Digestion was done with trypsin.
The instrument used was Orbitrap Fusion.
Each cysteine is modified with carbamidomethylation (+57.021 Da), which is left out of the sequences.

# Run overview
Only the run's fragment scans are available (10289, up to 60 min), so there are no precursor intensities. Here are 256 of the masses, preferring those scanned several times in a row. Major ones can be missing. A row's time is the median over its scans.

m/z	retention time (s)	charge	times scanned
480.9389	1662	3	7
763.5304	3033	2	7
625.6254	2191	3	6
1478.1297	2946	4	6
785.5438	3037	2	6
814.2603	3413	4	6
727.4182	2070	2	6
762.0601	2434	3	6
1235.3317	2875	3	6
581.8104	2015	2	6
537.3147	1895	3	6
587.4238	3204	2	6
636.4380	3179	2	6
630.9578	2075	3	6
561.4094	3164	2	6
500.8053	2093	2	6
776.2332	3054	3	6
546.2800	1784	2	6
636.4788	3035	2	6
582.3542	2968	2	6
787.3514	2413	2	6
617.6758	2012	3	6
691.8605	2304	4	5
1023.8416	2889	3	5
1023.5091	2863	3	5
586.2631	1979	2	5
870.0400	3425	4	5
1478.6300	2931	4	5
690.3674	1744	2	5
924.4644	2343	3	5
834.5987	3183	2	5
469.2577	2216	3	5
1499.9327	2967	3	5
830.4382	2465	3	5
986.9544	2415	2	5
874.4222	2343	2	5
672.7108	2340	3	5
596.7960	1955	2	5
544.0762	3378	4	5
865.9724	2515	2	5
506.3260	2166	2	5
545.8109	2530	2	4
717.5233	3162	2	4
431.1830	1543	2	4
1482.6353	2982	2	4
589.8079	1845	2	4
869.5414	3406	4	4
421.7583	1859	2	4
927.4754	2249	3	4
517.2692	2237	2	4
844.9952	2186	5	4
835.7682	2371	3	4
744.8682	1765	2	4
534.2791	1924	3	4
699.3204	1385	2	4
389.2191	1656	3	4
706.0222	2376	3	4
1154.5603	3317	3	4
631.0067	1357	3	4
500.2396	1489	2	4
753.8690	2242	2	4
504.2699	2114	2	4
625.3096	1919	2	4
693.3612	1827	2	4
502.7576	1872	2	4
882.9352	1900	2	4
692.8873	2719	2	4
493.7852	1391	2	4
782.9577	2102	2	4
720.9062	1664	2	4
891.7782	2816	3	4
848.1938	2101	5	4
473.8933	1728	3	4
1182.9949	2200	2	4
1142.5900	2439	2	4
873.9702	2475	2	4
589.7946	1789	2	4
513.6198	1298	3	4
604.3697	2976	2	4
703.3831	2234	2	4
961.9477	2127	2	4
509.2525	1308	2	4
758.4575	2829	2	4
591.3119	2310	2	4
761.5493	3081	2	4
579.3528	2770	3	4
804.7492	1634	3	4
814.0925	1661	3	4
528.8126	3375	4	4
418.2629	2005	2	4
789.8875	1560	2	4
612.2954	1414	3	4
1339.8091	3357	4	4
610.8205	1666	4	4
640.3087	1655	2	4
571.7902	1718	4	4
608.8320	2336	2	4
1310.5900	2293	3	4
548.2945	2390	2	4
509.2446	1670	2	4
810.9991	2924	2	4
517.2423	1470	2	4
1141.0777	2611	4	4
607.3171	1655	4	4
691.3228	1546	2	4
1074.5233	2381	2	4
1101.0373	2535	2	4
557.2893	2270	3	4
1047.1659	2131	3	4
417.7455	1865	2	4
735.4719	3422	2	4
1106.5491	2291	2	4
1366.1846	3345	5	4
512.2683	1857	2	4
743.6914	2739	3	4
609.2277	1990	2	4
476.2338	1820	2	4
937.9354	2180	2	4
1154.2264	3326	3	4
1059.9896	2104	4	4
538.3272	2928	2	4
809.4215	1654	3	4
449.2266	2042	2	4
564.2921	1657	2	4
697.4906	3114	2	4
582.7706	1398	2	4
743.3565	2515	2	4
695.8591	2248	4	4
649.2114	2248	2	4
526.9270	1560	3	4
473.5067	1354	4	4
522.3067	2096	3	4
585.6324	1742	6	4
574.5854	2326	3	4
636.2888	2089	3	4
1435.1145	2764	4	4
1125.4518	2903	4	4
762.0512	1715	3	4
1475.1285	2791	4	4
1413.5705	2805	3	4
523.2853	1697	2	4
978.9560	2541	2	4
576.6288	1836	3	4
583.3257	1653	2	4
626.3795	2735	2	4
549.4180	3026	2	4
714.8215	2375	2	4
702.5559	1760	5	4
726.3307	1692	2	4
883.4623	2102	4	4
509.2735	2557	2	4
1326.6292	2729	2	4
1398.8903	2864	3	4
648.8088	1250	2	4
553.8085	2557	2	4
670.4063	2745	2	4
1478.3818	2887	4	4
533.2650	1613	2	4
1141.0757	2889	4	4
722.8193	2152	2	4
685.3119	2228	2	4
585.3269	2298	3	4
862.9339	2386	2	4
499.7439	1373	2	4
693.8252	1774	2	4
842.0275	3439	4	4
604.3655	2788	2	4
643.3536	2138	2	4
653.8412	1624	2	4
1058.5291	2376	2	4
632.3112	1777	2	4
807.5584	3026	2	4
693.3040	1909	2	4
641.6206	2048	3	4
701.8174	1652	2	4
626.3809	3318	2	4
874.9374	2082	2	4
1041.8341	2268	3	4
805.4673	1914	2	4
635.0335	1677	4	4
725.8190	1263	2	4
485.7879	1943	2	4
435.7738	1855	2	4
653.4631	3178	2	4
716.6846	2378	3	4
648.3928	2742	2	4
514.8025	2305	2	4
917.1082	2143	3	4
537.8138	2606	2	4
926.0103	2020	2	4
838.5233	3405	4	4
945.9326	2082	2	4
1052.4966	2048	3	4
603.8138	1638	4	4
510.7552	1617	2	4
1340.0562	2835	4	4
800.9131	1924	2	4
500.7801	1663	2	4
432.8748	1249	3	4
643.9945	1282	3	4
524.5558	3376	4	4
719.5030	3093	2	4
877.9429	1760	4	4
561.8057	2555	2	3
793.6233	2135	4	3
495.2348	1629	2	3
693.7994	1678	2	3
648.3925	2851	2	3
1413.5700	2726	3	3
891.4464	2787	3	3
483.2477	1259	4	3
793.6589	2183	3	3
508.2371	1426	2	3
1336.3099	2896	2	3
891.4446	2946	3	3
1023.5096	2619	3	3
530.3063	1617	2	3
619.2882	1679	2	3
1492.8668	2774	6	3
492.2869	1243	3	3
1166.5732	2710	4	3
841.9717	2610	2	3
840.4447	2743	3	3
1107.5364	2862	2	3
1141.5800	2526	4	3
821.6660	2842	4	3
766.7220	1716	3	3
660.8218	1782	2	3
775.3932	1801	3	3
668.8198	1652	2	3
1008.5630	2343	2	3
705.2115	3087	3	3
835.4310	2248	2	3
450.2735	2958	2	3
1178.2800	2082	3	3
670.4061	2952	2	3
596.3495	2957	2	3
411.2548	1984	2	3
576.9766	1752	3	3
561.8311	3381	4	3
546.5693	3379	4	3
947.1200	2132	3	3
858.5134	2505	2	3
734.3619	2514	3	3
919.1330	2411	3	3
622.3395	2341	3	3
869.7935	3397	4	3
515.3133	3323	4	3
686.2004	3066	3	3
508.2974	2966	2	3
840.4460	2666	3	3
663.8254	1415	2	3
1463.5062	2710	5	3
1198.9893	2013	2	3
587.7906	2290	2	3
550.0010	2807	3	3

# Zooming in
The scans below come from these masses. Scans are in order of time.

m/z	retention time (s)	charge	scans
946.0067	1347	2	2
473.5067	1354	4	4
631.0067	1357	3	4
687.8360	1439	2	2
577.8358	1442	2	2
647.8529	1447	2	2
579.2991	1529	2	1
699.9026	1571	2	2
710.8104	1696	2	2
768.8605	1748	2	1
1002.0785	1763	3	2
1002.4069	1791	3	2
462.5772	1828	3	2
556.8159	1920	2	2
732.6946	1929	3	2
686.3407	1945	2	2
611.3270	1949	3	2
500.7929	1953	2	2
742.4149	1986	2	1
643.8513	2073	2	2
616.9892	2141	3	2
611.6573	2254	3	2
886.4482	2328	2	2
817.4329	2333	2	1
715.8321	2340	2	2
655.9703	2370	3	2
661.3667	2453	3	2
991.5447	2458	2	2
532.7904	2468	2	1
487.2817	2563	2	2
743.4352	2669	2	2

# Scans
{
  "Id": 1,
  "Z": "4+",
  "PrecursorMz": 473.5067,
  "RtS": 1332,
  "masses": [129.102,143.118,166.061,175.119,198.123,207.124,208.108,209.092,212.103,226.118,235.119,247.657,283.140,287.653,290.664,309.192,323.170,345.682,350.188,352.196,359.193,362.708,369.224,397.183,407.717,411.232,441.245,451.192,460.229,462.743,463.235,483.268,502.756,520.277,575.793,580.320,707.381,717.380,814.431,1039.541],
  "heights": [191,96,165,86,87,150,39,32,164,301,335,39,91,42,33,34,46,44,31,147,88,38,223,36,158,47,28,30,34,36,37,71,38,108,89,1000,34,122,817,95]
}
Assignments: y1+ = 175.119, y3+ = 369.224, y4+ = 483.268, y5+ = 580.320, y5++ = 290.664, y6+ = 717.380, y6++ = 359.193, y7+ = 814.431, y7++ = 407.717, y9+ = 1039.541, y9++ = 520.277, b2++ = 129.102, b7++ = 362.708, y3-NH3+ = 352.196, y8-NH3++ = 463.235, y10-NH3++ = 575.793, b7-NH3+ = 707.381, internal QP-CO = 198.123, internal PH-CO = 207.124, internal PN = 212.103, internal QP = 226.118, internal PH = 235.119, internal PNA = 283.140, internal PQP = 323.170, internal PNAN = 397.183, internal KPNA = 411.232, internal PQPH = 460.229
Candidate: KKPNANAQPQPHPNPPR
P(correct): 0.99
Also possible: none in contention

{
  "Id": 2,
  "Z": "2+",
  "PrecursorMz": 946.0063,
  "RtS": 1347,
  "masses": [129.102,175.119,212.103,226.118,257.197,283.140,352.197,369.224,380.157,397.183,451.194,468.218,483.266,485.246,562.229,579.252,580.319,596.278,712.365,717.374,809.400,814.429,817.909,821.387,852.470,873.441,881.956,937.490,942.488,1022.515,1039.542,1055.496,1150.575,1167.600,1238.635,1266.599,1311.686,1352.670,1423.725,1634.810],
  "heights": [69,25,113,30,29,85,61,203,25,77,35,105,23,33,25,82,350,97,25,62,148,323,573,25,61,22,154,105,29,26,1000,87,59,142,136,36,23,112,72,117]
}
Same neutral mass as scan 1, in a different charge state and at about the same time. Shared peaks include that scan's y1+, y3+, y4+, y5+, y6+, y7+ and y9+.
Assignments: y1+ = 175.119, y3+ = 369.224, y4+ = 483.266, y5+ = 580.319, y6+ = 717.374, y7+ = 814.429, y8+ = 942.488, y9+ = 1039.542, y10+ = 1167.600, y11+ = 1238.635, y12+ = 1352.670, y13+ = 1423.725, y13++ = 712.365, y15+ = 1634.810, y15++ = 817.909, y16++ = 881.956, b2+ = 257.197, b8+ = 852.470, b12+ = 1311.686, y3-NH3+ = 352.197, y9-NH3+ = 1022.515, y10-NH3+ = 1150.575, y15-NH3++ = 809.400, y16-NH3++ = 873.441, prec-NH3++ = 937.490, internal PN = 212.103, internal QP = 226.118, internal PNA = 283.140, internal PNAN = 397.183, internal PNANA = 468.218, internal PNANAQ = 596.278
Candidate: KKPNANAQPQPHPNPPR
P(correct): 0.99
Also possible: none in contention

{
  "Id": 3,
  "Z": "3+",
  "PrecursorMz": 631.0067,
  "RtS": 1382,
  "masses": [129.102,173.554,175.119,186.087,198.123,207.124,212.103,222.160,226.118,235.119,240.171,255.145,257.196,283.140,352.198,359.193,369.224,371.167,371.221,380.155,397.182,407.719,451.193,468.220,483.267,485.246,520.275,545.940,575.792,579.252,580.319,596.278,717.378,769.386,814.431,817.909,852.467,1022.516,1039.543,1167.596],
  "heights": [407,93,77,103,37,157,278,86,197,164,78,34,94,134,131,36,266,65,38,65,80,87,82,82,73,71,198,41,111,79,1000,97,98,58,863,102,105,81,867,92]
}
The same neutral mass as scan 2, in a different charge state. The peaks in common include scan 2's y3+, y4+, y5+, y6+, y7+, y9+, y10+ and y15++.
Assignments: y1+ = 175.119, y3+ = 369.224, y4+ = 483.267, y5+ = 580.319, y6+ = 717.378, y6++ = 359.193, y7+ = 814.431, y7++ = 407.719, y9+ = 1039.543, y9++ = 520.275, y10+ = 1167.596, y14++ = 769.386, y15++ = 817.909, b2+ = 257.196, b2++ = 129.102, b8+ = 852.467, y2-NH3+ = 255.145, y3-NH3+ = 352.198, y9-NH3+ = 1022.516, y10-NH3++ = 575.792, b2-NH3+ = 240.171, internal NA = 186.087, internal QP-CO = 198.123, internal PH-CO = 207.124, internal PN = 212.103, internal QP = 226.118, internal PH = 235.119, internal PNA = 283.140, internal NANA = 371.167, internal PNAN = 397.182, internal PNANA = 468.220, internal PNANAQ = 596.278
Candidate: KKPNANAQPQPHPNPPR
P(correct): 0.99
Also possible: none in contention

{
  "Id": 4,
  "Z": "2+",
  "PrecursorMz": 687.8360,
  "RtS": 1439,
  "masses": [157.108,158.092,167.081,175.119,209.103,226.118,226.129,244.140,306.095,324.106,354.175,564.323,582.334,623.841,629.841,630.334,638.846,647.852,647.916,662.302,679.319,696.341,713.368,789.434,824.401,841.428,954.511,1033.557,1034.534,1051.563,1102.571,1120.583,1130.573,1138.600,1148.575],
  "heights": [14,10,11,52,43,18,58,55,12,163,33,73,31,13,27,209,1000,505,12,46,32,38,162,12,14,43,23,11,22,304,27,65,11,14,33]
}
Assignments: y1+ = 175.119, y6+ = 713.368, y7+ = 841.428, y8+ = 954.511, y9+ = 1051.563, b2+ = 324.106, b5+ = 662.302, y1-H2O+ = 157.108, y1-NH3+ = 158.092, y6-NH3+ = 696.341, y7-NH3+ = 824.401, y9-NH3+ = 1034.534, y10-H3PO4+ = 1120.583, b2-H3PO4+ = 226.129, b2-H2O+ = 306.095, b5-H3PO4+ = 564.323, b7-H3PO4+ = 789.434, b10-H3PO4+ = 1102.571, prec-H3PO4++ = 638.846, prec-NH3++ = 679.319, internal QP = 226.118, internal QPQ = 354.175
Candidate: RS[Phospho]PLQPQQQGR
P(correct): 0.99
Also possible: none in contention

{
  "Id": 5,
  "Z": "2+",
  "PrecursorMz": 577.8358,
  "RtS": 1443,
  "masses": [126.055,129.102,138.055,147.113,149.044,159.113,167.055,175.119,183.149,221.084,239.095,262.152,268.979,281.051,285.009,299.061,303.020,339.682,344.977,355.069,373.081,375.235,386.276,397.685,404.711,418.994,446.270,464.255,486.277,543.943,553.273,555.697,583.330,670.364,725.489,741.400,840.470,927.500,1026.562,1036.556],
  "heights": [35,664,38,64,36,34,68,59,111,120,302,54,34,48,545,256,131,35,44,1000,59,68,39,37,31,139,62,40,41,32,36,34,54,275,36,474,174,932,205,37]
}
Assignments: y1+ = 175.119, y2+ = 262.152, y3+ = 375.235, y4+ = 446.270, y5+ = 583.330, y6+ = 670.364, y7+ = 741.400, y8+ = 840.470, y9+ = 927.500, y9++ = 464.255, y10+ = 1026.562
Candidate: KVSVASHAISR
P(correct): 0.99
Also possible: none in contention

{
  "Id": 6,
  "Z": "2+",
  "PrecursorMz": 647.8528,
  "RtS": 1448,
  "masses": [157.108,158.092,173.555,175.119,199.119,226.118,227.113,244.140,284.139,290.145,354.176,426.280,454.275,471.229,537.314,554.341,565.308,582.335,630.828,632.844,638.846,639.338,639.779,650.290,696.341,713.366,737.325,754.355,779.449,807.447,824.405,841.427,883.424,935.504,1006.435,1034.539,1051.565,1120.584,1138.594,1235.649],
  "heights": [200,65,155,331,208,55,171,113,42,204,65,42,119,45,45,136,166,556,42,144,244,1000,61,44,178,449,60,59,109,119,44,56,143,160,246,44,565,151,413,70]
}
Relative to scan 4, this peptide measures about 79.97 Da lighter. The peaks in common include scan 4's y1+, y6+, y7+ and y9+. Shifted by that mass: that scan's b2+ to 244.140, b5+ to 582.335.
Assignments: y1+ = 175.119, y6+ = 713.366, y7+ = 841.427, y9+ = 1051.565, y10+ = 1138.594, b2+ = 244.140, b4+ = 454.275, b5+ = 582.335, b7+ = 807.447, b8+ = 935.504, b10+ = 1120.584, y1-H2O+ = 157.108, y1-NH3+ = 158.092, y4-NH3+ = 471.229, y6-NH3+ = 696.341, y7-NH3+ = 824.405, y9-NH3+ = 1034.539, b2-NH3+ = 227.113, b5-NH3+ = 565.308, a4+ = 426.280, a5+ = 554.341, a7+ = 779.449, prec-H2O++ = 638.846, prec-NH3++ = 639.338, internal QP = 226.118, internal QPQ = 354.176
Candidate: RSPLQPQQQGR
P(correct): 0.99
Also possible: none in contention

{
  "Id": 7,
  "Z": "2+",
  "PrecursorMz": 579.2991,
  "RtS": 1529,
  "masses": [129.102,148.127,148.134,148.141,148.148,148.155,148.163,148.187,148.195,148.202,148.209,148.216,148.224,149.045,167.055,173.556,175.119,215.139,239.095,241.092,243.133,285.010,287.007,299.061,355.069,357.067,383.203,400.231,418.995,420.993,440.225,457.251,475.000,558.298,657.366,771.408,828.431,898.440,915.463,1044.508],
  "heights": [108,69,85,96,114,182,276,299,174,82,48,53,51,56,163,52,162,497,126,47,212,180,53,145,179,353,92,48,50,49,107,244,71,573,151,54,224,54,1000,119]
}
Assignments: y1+ = 175.119, y3+ = 400.231, y4+ = 457.251, y5+ = 558.298, y6+ = 657.366, y7+ = 771.408, y8+ = 828.431, y9+ = 915.463, y10+ = 1044.508, b2+ = 243.133, y3-NH3+ = 383.203, y4-NH3+ = 440.225, y9-NH3+ = 898.440, a2+ = 215.139
Candidate: LESGNVTGPQR
P(correct): 0.99
Also possible: none in contention

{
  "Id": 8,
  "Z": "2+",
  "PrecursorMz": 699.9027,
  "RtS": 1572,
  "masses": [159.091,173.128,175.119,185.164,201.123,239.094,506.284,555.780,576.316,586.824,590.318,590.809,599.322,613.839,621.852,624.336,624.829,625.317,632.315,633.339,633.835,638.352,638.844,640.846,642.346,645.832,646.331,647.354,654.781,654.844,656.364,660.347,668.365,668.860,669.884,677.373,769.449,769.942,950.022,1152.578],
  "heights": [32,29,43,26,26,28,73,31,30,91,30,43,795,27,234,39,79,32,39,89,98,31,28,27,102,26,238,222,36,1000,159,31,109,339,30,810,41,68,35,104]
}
Assignments: no ion series assigned
Candidate: no confident match

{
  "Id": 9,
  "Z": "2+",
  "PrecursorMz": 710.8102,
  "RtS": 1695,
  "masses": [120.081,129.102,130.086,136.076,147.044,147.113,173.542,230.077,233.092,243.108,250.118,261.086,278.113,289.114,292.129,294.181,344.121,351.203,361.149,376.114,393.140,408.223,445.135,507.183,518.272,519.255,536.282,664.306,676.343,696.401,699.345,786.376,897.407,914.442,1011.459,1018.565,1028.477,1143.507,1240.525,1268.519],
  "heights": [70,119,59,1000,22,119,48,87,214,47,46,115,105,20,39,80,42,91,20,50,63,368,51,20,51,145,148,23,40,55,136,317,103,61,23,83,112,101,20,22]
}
Assignments: y1+ = 147.113, y2+ = 294.181, y3+ = 351.203, y4+ = 408.223, y5+ = 536.282, y6+ = 699.345, y7+ = 786.376, y8+ = 914.442, y9+ = 1028.477, y10+ = 1143.507, b2+ = 278.113, b3+ = 393.140, b4+ = 507.183, y1-H2O+ = 129.102, y1-NH3+ = 130.086, y5-NH3+ = 519.255, y8-NH3+ = 897.407, y9-NH3+ = 1011.459, y11-NH3+ = 1240.525, b2-NH3+ = 261.086, b3-NH3+ = 376.114, a2+ = 250.118, internal ND = 230.077, internal NQ = 243.108, internal YQ = 292.129, internal NDN = 344.121, immonium F = 120.081, immonium Y = 136.076
Candidate: YNDNQSYQGGFK
P(correct): 0.99
Also possible: none in contention

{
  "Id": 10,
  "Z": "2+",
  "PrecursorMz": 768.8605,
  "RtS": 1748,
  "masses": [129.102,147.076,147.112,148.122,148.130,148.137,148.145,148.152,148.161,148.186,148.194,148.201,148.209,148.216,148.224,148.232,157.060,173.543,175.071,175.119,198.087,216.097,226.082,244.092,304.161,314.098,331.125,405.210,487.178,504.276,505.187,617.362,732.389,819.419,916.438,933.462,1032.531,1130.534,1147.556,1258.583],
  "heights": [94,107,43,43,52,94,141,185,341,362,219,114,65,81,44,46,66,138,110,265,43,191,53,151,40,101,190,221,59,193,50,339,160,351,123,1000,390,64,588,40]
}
Assignments: y1+ = 175.119, y2+ = 304.161, y3+ = 405.210, y4+ = 504.276, y5+ = 617.362, y6+ = 732.389, y7+ = 819.419, y8+ = 933.462, y9+ = 1032.531, y10+ = 1147.556, b2+ = 175.071, b5+ = 505.187, y8-NH3+ = 916.438, y10-NH3+ = 1130.534, y11-NH3+ = 1258.583, b2-H2O+ = 157.060, b3-H2O+ = 244.092, b5-H2O+ = 487.178, a2+ = 147.076, internal SQ-H2O = 198.087, internal SQ = 216.097, internal SQD = 331.125
Candidate: SSSQDVNSDIVTER
P(correct): 0.99
Also possible: none in contention

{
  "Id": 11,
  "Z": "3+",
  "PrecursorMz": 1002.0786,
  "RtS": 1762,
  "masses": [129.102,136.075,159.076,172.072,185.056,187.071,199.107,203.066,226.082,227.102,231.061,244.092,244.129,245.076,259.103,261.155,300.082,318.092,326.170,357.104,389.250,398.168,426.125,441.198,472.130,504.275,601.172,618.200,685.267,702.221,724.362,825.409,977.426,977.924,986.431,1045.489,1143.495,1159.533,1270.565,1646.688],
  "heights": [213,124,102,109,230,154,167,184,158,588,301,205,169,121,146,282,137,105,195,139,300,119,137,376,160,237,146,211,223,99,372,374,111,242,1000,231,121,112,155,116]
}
Assignments: y2+ = 261.155, y3+ = 389.250, y4+ = 504.275, y6+ = 724.362, y7+ = 825.409, y9+ = 1045.489, y10+ = 1159.533, y14+ = 1646.688, y17++ = 986.431, y21++ = 1143.495, b2+ = 231.061, b3+ = 318.092, b6+ = 618.200, y1-H2O+ = 129.102, y2-NH3+ = 244.129, y11-NH3+ = 1270.565, y17-H2O++ = 977.426, y17-NH3++ = 977.924, b3-H2O+ = 300.082, b4-H2O+ = 357.104, b5-NH3+ = 472.130, b6-NH3+ = 601.172, b7-NH3+ = 702.221, a2+ = 203.066, internal TG = 159.076, internal GN = 172.072, internal GE = 187.071, internal EP-CO = 199.107, internal NE-H2O = 226.082, internal EP = 227.102, internal NE = 244.092, internal DE = 245.076, internal SGN = 259.103, internal PEV = 326.170, internal PEVD = 441.198, internal PEVDED = 685.267, immonium Y = 136.075
Candidate: DDSGNETGAGEPEVDEDQNGYTGYDKNK
P(correct): 0.90
Also possible: none in contention

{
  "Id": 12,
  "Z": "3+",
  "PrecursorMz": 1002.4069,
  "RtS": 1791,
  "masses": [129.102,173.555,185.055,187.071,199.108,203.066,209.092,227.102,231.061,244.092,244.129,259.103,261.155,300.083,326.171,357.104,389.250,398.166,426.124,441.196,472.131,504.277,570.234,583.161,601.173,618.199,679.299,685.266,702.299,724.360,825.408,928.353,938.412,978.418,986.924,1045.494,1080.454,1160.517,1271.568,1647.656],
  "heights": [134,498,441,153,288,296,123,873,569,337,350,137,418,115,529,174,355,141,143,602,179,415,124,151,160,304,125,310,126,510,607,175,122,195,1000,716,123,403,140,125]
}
Against scan 11, this peptide measures about 0.98 Da heavier. The peaks in common include scan 11's b2+, b6+, y2+, y3+, y4+, y6+, y7+ and y9+. Shifted by that mass, divided by the ion's charge: scan 11's y10+ to 1160.517, y17++ to 986.924.
Assignments: y2+ = 261.155, y3+ = 389.250, y4+ = 504.277, y6+ = 724.360, y7+ = 825.408, y9+ = 1045.494, y10+ = 1160.517, y12++ = 702.299, y17++ = 986.924, b2+ = 231.061, b6+ = 618.199, y1-H2O+ = 129.102, y2-NH3+ = 244.129, b3-H2O+ = 300.083, b4-H2O+ = 357.104, b5-NH3+ = 472.131, b6-NH3+ = 601.173, a2+ = 203.066, internal GE = 187.071, internal EP-CO = 199.108, internal EP-H2O = 209.092, internal EP = 227.102, internal NE = 244.092, internal SGN = 259.103, internal PEV = 326.171, internal PEVD = 441.196, internal PEVDED = 685.266
Candidate: DDSGNETGAGEPEVDEDQN[Deamidated]GYTGYDKNK
P(correct): 0.90
Also possible: none in contention

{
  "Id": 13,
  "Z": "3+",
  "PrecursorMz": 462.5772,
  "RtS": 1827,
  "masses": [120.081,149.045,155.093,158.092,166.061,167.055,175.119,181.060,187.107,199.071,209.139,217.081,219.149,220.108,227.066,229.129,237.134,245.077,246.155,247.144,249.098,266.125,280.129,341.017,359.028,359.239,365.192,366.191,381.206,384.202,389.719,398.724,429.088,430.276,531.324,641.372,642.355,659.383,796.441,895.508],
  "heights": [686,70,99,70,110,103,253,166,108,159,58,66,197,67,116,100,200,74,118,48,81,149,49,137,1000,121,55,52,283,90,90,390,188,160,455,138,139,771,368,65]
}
Assignments: y1+ = 175.119, y2+ = 246.155, y3+ = 359.239, y4+ = 430.276, y5+ = 531.324, y6+ = 659.383, y7+ = 796.441, y7++ = 398.724, y8+ = 895.508, b2+ = 245.077, y1-NH3+ = 158.092, y2-NH3+ = 229.129, y6-H2O+ = 641.372, y6-NH3+ = 642.355, y7-H2O++ = 389.719, b2-H2O+ = 227.066, a2+ = 217.081, internal VH-CO = 209.139, internal VF-CO = 219.149, internal VH = 237.134, internal VF = 247.144, internal HQ = 266.125, internal VHQ = 365.192, internal FVH = 384.202, immonium F = 120.081
Candidate: EDVFVHQTAIAR
P(correct): 0.99
Also possible: none in contention

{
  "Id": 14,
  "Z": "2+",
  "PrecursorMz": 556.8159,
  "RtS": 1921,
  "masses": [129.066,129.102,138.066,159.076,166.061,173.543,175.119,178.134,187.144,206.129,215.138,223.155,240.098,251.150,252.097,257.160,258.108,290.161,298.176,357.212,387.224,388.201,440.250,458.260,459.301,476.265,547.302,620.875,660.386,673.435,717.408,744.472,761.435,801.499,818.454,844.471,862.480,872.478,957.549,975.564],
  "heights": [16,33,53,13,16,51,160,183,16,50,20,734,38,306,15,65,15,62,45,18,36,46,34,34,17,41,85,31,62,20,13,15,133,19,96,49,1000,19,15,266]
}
Assignments: y1+ = 175.119, y4+ = 476.265, y5+ = 547.302, y6+ = 660.386, y7+ = 761.435, y8+ = 862.480, y9+ = 975.564, b2+ = 251.150, y2-NH3+ = 257.160, y3-NH3+ = 388.201, y8-H2O+ = 844.471, y9-H2O+ = 957.549, a2+ = 223.155, internal IT-CO = 187.144, internal IT = 215.138, internal TLAA = 357.212, internal TTLA = 387.224
Candidate: HITTLAAMVR
P(correct): 0.99
Also possible: none in contention

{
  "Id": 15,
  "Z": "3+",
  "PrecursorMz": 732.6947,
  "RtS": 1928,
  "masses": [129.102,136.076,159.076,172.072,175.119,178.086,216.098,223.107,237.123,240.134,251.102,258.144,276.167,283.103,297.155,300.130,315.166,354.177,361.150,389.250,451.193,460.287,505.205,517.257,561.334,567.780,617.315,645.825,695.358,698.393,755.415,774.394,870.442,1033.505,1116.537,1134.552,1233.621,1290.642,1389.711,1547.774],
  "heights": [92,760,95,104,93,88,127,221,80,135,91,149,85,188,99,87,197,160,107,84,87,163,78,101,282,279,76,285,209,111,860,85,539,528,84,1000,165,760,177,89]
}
Assignments: y1+ = 175.119, y21++ = 1033.505, b12+ = 1134.552, b12++ = 567.780, y4-NH3++ = 216.098, b12-H2O+ = 1116.537
Candidate: KASSDKSGSQSANASLNLSADR at M+2
P(correct): 0.55
Also possible: none in contention

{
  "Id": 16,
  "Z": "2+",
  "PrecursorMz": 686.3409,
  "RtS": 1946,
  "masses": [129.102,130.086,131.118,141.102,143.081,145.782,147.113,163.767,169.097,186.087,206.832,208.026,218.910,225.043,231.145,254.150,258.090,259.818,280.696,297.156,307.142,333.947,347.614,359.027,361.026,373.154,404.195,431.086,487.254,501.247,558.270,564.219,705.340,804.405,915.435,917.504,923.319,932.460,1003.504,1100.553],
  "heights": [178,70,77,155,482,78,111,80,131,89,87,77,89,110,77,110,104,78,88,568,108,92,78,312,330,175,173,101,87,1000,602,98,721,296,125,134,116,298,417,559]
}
Assignments: y1+ = 147.113, y2+ = 307.142, y3+ = 404.195, y4+ = 501.247, y5+ = 558.270, y6+ = 705.340, y7+ = 804.405, y8+ = 932.460, y9+ = 1003.504, y10+ = 1100.553, b2+ = 143.081, y1-H2O+ = 129.102, y1-NH3+ = 130.086, y8-NH3+ = 915.435, internal PA-CO = 141.102, internal PA = 169.097, internal PC = 258.090, internal PAQ = 297.156
Candidate: AAEPAQVFGPPCK
P(correct): 0.99
Also possible: none in contention

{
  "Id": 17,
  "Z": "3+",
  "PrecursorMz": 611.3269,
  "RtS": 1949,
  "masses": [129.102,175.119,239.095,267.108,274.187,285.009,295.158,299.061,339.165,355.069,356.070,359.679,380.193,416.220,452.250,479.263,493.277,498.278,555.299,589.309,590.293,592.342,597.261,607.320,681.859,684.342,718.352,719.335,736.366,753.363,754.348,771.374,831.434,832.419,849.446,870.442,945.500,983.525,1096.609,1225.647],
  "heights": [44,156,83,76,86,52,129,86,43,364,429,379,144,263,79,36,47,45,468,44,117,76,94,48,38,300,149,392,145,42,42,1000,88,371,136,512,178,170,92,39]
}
Assignments: y1+ = 175.119, y2+ = 274.187, y4+ = 498.278, y5+ = 555.299, y6+ = 684.342, y7+ = 771.374, y8+ = 870.442, y9+ = 983.525, y10+ = 1096.609, y11+ = 1225.647, y12++ = 681.859, b5+ = 607.320, b6+ = 736.366, b7+ = 849.446, y7-H2O+ = 753.363, y7-NH3+ = 754.348, b3-H2O+ = 339.165, b4-H2O+ = 452.250, b5-H2O+ = 589.309, b5-NH3+ = 590.293, b5-H2O++ = 295.158, b6-H2O+ = 718.352, b6-NH3+ = 719.335, b6-H2O++ = 359.679, b7-H2O+ = 831.434, b7-NH3+ = 832.419, b7-H2O++ = 416.220, b8-NH3+ = 945.500, internal HE = 267.108, internal IHE = 380.193, internal EVIH = 479.263, internal IHEL = 493.277
Candidate: QEVIHELIVSEGSHVR
P(correct): 0.99
Also possible: none in contention

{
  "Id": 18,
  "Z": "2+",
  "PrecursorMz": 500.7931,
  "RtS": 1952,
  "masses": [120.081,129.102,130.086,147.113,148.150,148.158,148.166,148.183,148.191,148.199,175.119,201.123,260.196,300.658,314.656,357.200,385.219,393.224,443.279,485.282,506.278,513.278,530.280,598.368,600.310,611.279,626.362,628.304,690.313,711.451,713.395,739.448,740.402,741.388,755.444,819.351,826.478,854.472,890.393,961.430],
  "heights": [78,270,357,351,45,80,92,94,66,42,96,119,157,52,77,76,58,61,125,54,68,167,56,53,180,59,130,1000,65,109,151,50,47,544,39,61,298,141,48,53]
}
Assignments: y1+ = 147.113, y2+ = 260.196, y7++ = 443.279, b3+ = 385.219, b5+ = 628.304, b5++ = 314.656, b6+ = 741.388, b7+ = 854.472, y1-H2O+ = 129.102, y1-NH3+ = 130.086, y6-NH3+ = 755.444, b5-NH3+ = 611.279, a2+ = 201.123, a5+ = 600.310, a6+ = 713.395, a7+ = 826.478, internal LRNE = 513.278
Candidate: DLRNELLK
P(correct): 0.99
Also possible: none in contention
Probably mixed in: QGLELAAECHFAR/3 at m/z 501.25, with y1+ = 175.119, y3+ = 393.224, y4+ = 530.280, y5+ = 690.313, y6+ = 819.351, y7+ = 890.393, y8+ = 961.430

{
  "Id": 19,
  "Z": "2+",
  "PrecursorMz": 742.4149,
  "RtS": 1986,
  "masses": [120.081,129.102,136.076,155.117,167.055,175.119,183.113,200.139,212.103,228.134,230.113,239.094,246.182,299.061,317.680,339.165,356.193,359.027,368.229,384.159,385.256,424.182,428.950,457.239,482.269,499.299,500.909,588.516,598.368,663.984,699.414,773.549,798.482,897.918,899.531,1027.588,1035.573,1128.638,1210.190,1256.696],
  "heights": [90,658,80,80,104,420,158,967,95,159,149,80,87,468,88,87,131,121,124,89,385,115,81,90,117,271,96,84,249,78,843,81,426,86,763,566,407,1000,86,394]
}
Assignments: y1+ = 175.119, y3+ = 385.256, y4+ = 499.299, y5+ = 598.368, y6+ = 699.414, y7+ = 798.482, y8+ = 899.531, y9+ = 1027.588, y10+ = 1128.638, y11+ = 1256.696, b2+ = 228.134, b3+ = 356.193, b4+ = 457.239, y3-NH3+ = 368.229, y4-NH3+ = 482.269, b3-NH3+ = 339.165, a2+ = 200.139, internal NP = 212.103, internal QT = 230.113
Candidate: NLQTQTVTVNPIR
P(correct): 0.99
Also possible: none in contention

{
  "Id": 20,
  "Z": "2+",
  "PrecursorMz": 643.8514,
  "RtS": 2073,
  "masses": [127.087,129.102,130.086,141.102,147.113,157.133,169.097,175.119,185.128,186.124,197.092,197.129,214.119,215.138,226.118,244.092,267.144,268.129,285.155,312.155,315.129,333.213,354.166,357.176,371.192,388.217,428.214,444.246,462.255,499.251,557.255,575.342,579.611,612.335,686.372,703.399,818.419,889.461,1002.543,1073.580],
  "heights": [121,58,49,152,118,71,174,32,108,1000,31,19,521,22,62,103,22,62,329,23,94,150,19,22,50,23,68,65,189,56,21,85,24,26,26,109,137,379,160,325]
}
Assignments: y1+ = 147.113, y3+ = 333.213, y4+ = 462.255, y5+ = 575.342, y6+ = 703.399, y7+ = 818.419, y8+ = 889.461, y9+ = 1002.543, y10+ = 1073.580, b2+ = 214.119, b3+ = 285.155, y1-H2O+ = 129.102, y1-NH3+ = 130.086, y4-H2O+ = 444.246, y6-NH3+ = 686.372, b2-NH3+ = 197.092, b3-H2O+ = 267.144, b3-NH3+ = 268.129, a2+ = 186.124, internal AL-CO = 157.133, internal AL = 185.128, internal DQ = 244.092, internal ADQ = 315.129, internal DQI = 357.176, internal QIE = 371.192, internal LADQ = 428.214
Candidate: NVALADQIESVK
P(correct): 0.99
Also possible: none in contention

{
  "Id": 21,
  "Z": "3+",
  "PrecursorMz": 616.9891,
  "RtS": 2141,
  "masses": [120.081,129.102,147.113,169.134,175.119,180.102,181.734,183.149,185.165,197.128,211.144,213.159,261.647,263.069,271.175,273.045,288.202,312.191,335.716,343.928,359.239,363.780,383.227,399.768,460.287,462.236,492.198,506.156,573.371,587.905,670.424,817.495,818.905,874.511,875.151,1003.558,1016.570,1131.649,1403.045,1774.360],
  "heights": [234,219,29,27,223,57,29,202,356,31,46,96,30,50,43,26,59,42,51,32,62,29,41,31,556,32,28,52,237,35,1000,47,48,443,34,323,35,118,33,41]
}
Assignments: y1+ = 175.119, y2+ = 288.202, y3+ = 359.239, y4+ = 460.287, y5+ = 573.371, y6+ = 670.424, y6++ = 335.716, y7+ = 817.495, y8+ = 874.511, y9+ = 1003.558, y10+ = 1131.649, y14++ = 818.905, b2+ = 213.159, y2-NH3+ = 271.175, a2+ = 185.165, internal PI-CO = 183.149, internal PI = 211.144, internal M[Oxidation]D = 263.069, internal PIT = 312.191, internal PITA = 383.227, internal KEGF = 462.236, internal M[Oxidation]DNE = 506.156, immonium F = 120.081
Candidate: VLM[Oxidation]DNEKEGFPITALR
P(correct): 0.99
Also possible: none in contention

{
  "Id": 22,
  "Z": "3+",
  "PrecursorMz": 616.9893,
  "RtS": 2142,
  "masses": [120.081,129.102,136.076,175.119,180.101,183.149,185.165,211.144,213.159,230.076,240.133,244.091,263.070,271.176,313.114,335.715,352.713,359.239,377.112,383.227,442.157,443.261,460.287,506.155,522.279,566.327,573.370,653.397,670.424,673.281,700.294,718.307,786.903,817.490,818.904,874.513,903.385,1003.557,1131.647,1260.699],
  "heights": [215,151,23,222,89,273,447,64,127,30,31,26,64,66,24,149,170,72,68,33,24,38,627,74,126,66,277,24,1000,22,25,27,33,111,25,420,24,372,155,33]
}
Same precursor as scan 21 and at about the same time. Recurring here: that scan's y5+, y6+, y6++, y7+, y8+, y9+, y10+ and y14++.
Assignments: y1+ = 175.119, y3+ = 359.239, y4+ = 460.287, y5+ = 573.370, y6+ = 670.424, y6++ = 335.715, y7+ = 817.490, y8+ = 874.513, y9+ = 1003.557, y10+ = 1131.647, y10++ = 566.327, y11+ = 1260.699, y14++ = 818.904, b2+ = 213.159, b6+ = 718.307, y2-NH3+ = 271.176, y4-NH3+ = 443.261, y6-NH3+ = 653.397, y14-CH4SO++ = 786.903, b6-H2O+ = 700.294, a2+ = 185.165, internal PI-CO = 183.149, internal PI = 211.144, internal DN = 230.076, internal NE = 244.091, internal M[Oxidation]D = 263.070, internal M[Oxidation]DN = 377.112, internal PITA = 383.227, internal M[Oxidation]DNE = 506.155, immonium F = 120.081
Candidate: VLM[Oxidation]DNEKEGFPITALR
P(correct): 0.99
Also possible: none in contention

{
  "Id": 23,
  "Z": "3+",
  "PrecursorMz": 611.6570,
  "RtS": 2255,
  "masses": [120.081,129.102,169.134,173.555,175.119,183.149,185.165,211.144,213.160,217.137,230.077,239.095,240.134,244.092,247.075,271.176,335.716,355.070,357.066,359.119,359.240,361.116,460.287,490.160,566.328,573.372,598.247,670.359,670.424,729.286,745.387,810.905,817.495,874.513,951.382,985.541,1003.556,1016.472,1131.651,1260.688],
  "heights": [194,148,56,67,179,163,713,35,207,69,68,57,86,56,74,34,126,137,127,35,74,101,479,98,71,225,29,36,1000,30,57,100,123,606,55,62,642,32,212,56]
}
Compared with scan 21, the neutral mass is about 16.00 Da lighter. The peaks in common include that scan's y4+, y5+, y6+, y6++, y7+, y8+, y9+ and y10+. Shifted by that mass, divided by the ion's charge: scan 21's y14++ to 810.905.
Assignments: y1+ = 175.119, y3+ = 359.240, y4+ = 460.287, y5+ = 573.372, y6+ = 670.424, y6++ = 335.716, y7+ = 817.495, y8+ = 874.513, y9+ = 1003.556, y10+ = 1131.651, y10++ = 566.328, y11+ = 1260.688, y13++ = 745.387, y14++ = 810.905, b2+ = 213.160, b9+ = 1016.472, y2-NH3+ = 271.176, y9-H2O+ = 985.541, a2+ = 185.165, internal PI-CO = 183.149, internal PI = 211.144, internal DN = 230.077, internal NE = 244.092, internal MD = 247.075, internal DNE = 359.119, internal MDN = 361.116, internal MDNE = 490.160, immonium F = 120.081
Candidate: VLMDNEKEGFPITALR
P(correct): 0.99
Also possible: none in contention

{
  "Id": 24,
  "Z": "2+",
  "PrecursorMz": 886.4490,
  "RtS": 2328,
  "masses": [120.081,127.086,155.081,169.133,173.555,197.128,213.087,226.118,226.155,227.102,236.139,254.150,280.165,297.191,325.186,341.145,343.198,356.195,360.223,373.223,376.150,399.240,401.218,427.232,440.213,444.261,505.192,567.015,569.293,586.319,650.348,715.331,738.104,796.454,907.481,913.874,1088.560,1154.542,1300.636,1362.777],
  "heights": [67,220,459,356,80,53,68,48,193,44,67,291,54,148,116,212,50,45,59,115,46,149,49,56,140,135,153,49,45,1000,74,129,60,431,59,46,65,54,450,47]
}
Assignments: y3+ = 360.223, y5+ = 586.319, y7+ = 796.454, y9+ = 1088.560, y11+ = 1300.636, b2+ = 155.081, b3+ = 254.150, b4+ = 401.218, y3-NH3+ = 343.198, y5-NH3+ = 569.293, y8-H2O+ = 907.481, b3-H2O+ = 236.139, a2+ = 127.086, a3+ = 226.155, a4+ = 373.223, internal PV-CO = 169.133, internal PV = 197.128, internal PD = 213.087, internal EP = 227.102, internal PEN = 341.145, internal PDY = 376.150, internal PENV = 440.213, internal PDYE = 505.192, internal PLPENV = 650.348, internal PDYEPL = 715.331, immonium F = 120.081
Candidate: GPVFAPDYEPLPENVK
P(correct): 0.99
Also possible: none in contention

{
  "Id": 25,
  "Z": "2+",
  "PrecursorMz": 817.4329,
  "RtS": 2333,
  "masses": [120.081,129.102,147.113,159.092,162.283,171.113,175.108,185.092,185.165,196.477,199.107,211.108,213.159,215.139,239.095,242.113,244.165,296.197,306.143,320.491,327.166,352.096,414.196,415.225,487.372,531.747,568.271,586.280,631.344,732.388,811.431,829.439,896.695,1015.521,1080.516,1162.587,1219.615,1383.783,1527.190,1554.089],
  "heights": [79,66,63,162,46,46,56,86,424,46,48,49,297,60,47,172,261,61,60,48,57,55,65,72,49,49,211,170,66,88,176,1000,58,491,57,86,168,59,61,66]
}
Assignments: y1+ = 147.113, y2+ = 244.165, y6+ = 631.344, y7+ = 732.388, y8+ = 829.439, y8++ = 415.225, y9+ = 1015.521, y10+ = 1162.587, y11+ = 1219.615, b2+ = 213.159, y1-H2O+ = 129.102, y8-H2O+ = 811.431, b3-H2O+ = 296.197, a2+ = 185.165, internal PT-CO = 171.113, internal PT = 199.107, internal LT = 215.139, internal TGF = 306.143, internal PTQ = 327.166, internal PTQS = 414.196, internal PTQSAT = 586.280, immonium F = 120.081, immonium W = 159.092
Candidate: VLTTGFWPTQSATPK
P(correct): 0.99
Also possible: none in contention

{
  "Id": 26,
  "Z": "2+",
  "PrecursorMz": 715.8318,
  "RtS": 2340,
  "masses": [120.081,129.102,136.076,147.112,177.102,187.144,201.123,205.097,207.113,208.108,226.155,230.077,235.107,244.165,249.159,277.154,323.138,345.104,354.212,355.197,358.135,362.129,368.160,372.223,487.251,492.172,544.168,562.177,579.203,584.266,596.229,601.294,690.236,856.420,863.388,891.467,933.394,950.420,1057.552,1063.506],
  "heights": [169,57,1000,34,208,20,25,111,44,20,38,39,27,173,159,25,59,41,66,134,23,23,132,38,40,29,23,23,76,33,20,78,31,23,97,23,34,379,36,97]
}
Assignments: y1+ = 147.112, y2+ = 244.165, y3+ = 372.223, y4+ = 487.251, y5+ = 601.294, y7+ = 863.388, y8+ = 950.420, y9+ = 1063.506, b2+ = 205.097, b3+ = 368.160, y1-H2O+ = 129.102, y2-H2O+ = 226.155, y3-H2O+ = 354.212, y3-NH3+ = 355.197, y5-NH3+ = 584.266, y8-NH3+ = 933.394, a2+ = 177.102, internal IS = 201.123, internal SF-CO = 207.113, internal DN = 230.077, internal SF = 235.107, internal YI-CO = 249.159, internal YI = 277.154, internal DND = 345.104, internal NDQ = 358.135, internal FDND = 492.172, immonium F = 120.081, immonium Y = 136.076
Candidate: GFYISFDNDQPK
P(correct): 0.99
Also possible: none in contention

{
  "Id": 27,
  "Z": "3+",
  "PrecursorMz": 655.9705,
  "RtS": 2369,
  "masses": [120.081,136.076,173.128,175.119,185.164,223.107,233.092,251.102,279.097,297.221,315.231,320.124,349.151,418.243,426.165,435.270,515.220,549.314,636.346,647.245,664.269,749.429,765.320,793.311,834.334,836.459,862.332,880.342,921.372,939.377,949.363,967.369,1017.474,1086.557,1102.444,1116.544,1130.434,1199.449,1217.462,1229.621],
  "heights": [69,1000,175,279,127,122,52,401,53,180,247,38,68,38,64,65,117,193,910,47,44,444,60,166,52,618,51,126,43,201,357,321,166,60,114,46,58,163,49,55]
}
Assignments: y1+ = 175.119, y3+ = 435.270, y4+ = 549.314, y5+ = 636.346, y6+ = 749.429, y7+ = 836.459, y9+ = 1086.557, b2+ = 279.097, b5+ = 664.269, b6+ = 793.311, b7+ = 880.342, b8+ = 967.369, b9+ = 1130.434, b10+ = 1217.462, y3-NH3+ = 418.243, b5-NH3+ = 647.245, b7-H2O+ = 862.332, b8-H2O+ = 949.363, b10-H2O+ = 1199.449, a2+ = 251.102, a6+ = 765.320, a8+ = 939.377, a9+ = 1102.444, internal SNF = 349.151, internal DRNE = 515.220, immonium F = 120.081, immonium Y = 136.076
Candidate: DYDRNESSYSLSNFLR
P(correct): 0.99
Also possible: none in contention

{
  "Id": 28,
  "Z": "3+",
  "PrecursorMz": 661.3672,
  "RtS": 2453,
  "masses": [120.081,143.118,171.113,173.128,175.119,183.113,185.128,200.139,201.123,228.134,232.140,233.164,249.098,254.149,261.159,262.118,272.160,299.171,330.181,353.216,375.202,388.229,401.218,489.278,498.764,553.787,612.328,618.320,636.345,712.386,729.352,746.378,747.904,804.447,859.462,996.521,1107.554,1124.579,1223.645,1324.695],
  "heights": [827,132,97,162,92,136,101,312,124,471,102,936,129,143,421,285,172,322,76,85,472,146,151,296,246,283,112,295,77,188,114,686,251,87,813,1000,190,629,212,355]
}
Assignments: y1+ = 175.119, y2+ = 232.140, y4+ = 388.229, y5+ = 489.278, y6+ = 618.320, y7+ = 746.378, y8+ = 859.462, y9+ = 996.521, y9++ = 498.764, y10+ = 1124.579, y11+ = 1223.645, y11++ = 612.328, y12+ = 1324.695, y13++ = 712.386, y14++ = 747.904, y15++ = 804.447, b2+ = 261.159, b3+ = 375.202, y7-NH3+ = 729.352, y10-NH3+ = 1107.554, y10-H2O++ = 553.787, a2+ = 233.164, internal AV-CO = 143.118, internal AV = 171.113, internal VT-CO = 173.128, internal VT-H2O = 183.113, internal LA = 185.128, internal NL-CO = 200.139, internal VT = 201.123, internal NL = 228.134, internal AVT-H2O = 254.149, internal FN = 262.118, internal AVT = 272.160, internal NLA = 299.171, immonium F = 120.081
Candidate: LFNLAVTVQHLQETGVGR
P(correct): 0.99
Also possible: none in contention

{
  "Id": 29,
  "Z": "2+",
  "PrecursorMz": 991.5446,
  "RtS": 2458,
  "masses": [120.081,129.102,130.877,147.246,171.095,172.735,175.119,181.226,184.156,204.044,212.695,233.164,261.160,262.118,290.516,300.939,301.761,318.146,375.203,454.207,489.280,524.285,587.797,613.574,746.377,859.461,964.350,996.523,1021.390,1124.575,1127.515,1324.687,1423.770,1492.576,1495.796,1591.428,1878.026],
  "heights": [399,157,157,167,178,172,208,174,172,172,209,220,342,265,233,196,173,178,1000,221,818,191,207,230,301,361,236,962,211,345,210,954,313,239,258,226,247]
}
The same neutral mass as scan 28, at another charge and at about the same time. Recurring here: that scan's b3+, y1+, y5+, y7+, y8+, y9+, y10+ and y12+.
Assignments: y1+ = 175.119, y5+ = 489.280, y7+ = 746.377, y8+ = 859.461, y9+ = 996.523, y10+ = 1124.575, y12+ = 1324.687, y13+ = 1423.770, b2+ = 261.160, b3+ = 375.203, a2+ = 233.164, internal FN = 262.118, immonium F = 120.081
Candidate: LFNLAVTVQHLQETGVGR
P(correct): 0.99
Also possible: none in contention

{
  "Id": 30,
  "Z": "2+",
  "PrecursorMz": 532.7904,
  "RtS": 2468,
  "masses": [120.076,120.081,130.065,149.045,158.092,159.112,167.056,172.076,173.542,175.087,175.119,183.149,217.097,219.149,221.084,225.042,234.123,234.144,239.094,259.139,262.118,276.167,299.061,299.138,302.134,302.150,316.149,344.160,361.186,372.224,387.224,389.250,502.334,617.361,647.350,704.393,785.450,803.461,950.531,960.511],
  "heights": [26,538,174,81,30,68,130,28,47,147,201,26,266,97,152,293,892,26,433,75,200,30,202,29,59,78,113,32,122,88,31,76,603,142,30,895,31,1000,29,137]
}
Assignments: y1+ = 175.119, y2+ = 276.167, y3+ = 389.250, y4+ = 502.334, y5+ = 617.361, y6+ = 704.393, y7+ = 803.461, y8+ = 950.531, b2+ = 262.118, b3+ = 361.186, y1-NH3+ = 158.092, y2-NH3+ = 259.139, y3-NH3+ = 372.224, y7-H2O+ = 785.450, b3-NH3+ = 344.160, a2+ = 234.123, internal VSD = 302.134, internal SDI = 316.149, immonium F = 120.081
Candidate: NFVSDILTR
P(correct): 0.99
Also possible: none in contention

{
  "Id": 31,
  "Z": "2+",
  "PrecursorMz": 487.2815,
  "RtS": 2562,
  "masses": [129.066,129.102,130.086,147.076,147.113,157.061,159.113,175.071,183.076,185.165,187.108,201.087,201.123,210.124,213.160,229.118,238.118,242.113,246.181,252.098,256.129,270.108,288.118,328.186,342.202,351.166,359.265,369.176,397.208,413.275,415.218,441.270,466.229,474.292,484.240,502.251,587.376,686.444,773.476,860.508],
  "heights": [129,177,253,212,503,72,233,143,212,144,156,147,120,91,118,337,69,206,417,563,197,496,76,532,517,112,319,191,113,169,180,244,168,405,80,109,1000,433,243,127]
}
Assignments: y1+ = 147.113, y2+ = 246.181, y3+ = 359.265, y4+ = 474.292, y5+ = 587.376, y6+ = 686.444, y7+ = 773.476, y8+ = 860.508, b2+ = 201.087, b3+ = 288.118, y1-H2O+ = 129.102, y1-NH3+ = 130.086, b2-H2O+ = 183.076, b3-H2O+ = 270.108, b4-H2O+ = 369.176, internal SS-CO = 147.076, internal SS-H2O = 157.061, internal SV-CO = 159.113, internal SS = 175.071, internal VL-CO = 185.165, internal SV = 187.108, internal LD-CO = 201.123, internal VL = 213.160, internal LD = 229.118, internal VLD = 328.186, internal LDL = 342.202, internal SVLD = 415.218, internal VLDL = 441.270
Candidate: [Acetyl]-ASSVLDLVK
P(correct): 0.99
Also possible: none in contention

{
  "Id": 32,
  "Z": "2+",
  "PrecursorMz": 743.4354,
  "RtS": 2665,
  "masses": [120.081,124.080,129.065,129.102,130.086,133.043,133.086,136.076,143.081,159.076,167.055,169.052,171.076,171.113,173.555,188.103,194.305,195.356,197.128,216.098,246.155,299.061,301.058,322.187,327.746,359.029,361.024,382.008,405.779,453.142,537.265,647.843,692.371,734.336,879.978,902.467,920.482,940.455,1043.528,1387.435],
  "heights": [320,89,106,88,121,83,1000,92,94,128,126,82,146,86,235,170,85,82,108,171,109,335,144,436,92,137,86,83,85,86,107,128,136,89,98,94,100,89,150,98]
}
Assignments: no ion series assigned
Candidate: not identified

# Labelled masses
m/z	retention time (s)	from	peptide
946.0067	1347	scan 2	KKPNANAQPQPHPNPPR
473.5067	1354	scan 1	KKPNANAQPQPHPNPPR
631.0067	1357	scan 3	KKPNANAQPQPHPNPPR
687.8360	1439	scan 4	RS[Phospho]PLQPQQQGR
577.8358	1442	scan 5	KVSVASHAISR
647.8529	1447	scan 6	RSPLQPQQQGR
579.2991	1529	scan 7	LESGNVTGPQR
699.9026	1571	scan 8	unlabelled
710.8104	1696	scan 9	YNDNQSYQGGFK
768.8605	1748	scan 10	SSSQDVNSDIVTER
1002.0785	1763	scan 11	DDSGNETGAGEPEVDEDQNGYTGYDKNK
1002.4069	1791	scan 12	DDSGNETGAGEPEVDEDQN[Deamidated]GYTGYDKNK
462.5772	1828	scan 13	EDVFVHQTAIAR
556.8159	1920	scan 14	HITTLAAMVR
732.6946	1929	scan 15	KASSDKSGSQSANASLNLSADR at M+2 (uncertain)
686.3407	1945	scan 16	AAEPAQVFGPPCK
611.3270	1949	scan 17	QEVIHELIVSEGSHVR
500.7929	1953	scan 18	DLRNELLK
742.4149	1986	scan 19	NLQTQTVTVNPIR
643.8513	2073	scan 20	NVALADQIESVK
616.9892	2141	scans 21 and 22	VLM[Oxidation]DNEKEGFPITALR
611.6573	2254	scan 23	VLMDNEKEGFPITALR
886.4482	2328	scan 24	GPVFAPDYEPLPENVK
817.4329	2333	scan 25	VLTTGFWPTQSATPK
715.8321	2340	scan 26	GFYISFDNDQPK
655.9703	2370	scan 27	DYDRNESSYSLSNFLR
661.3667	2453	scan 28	LFNLAVTVQHLQETGVGR
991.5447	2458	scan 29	LFNLAVTVQHLQETGVGR
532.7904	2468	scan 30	NFVSDILTR
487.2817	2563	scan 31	[Acetyl]-ASSVLDLVK
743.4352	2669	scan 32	unlabelled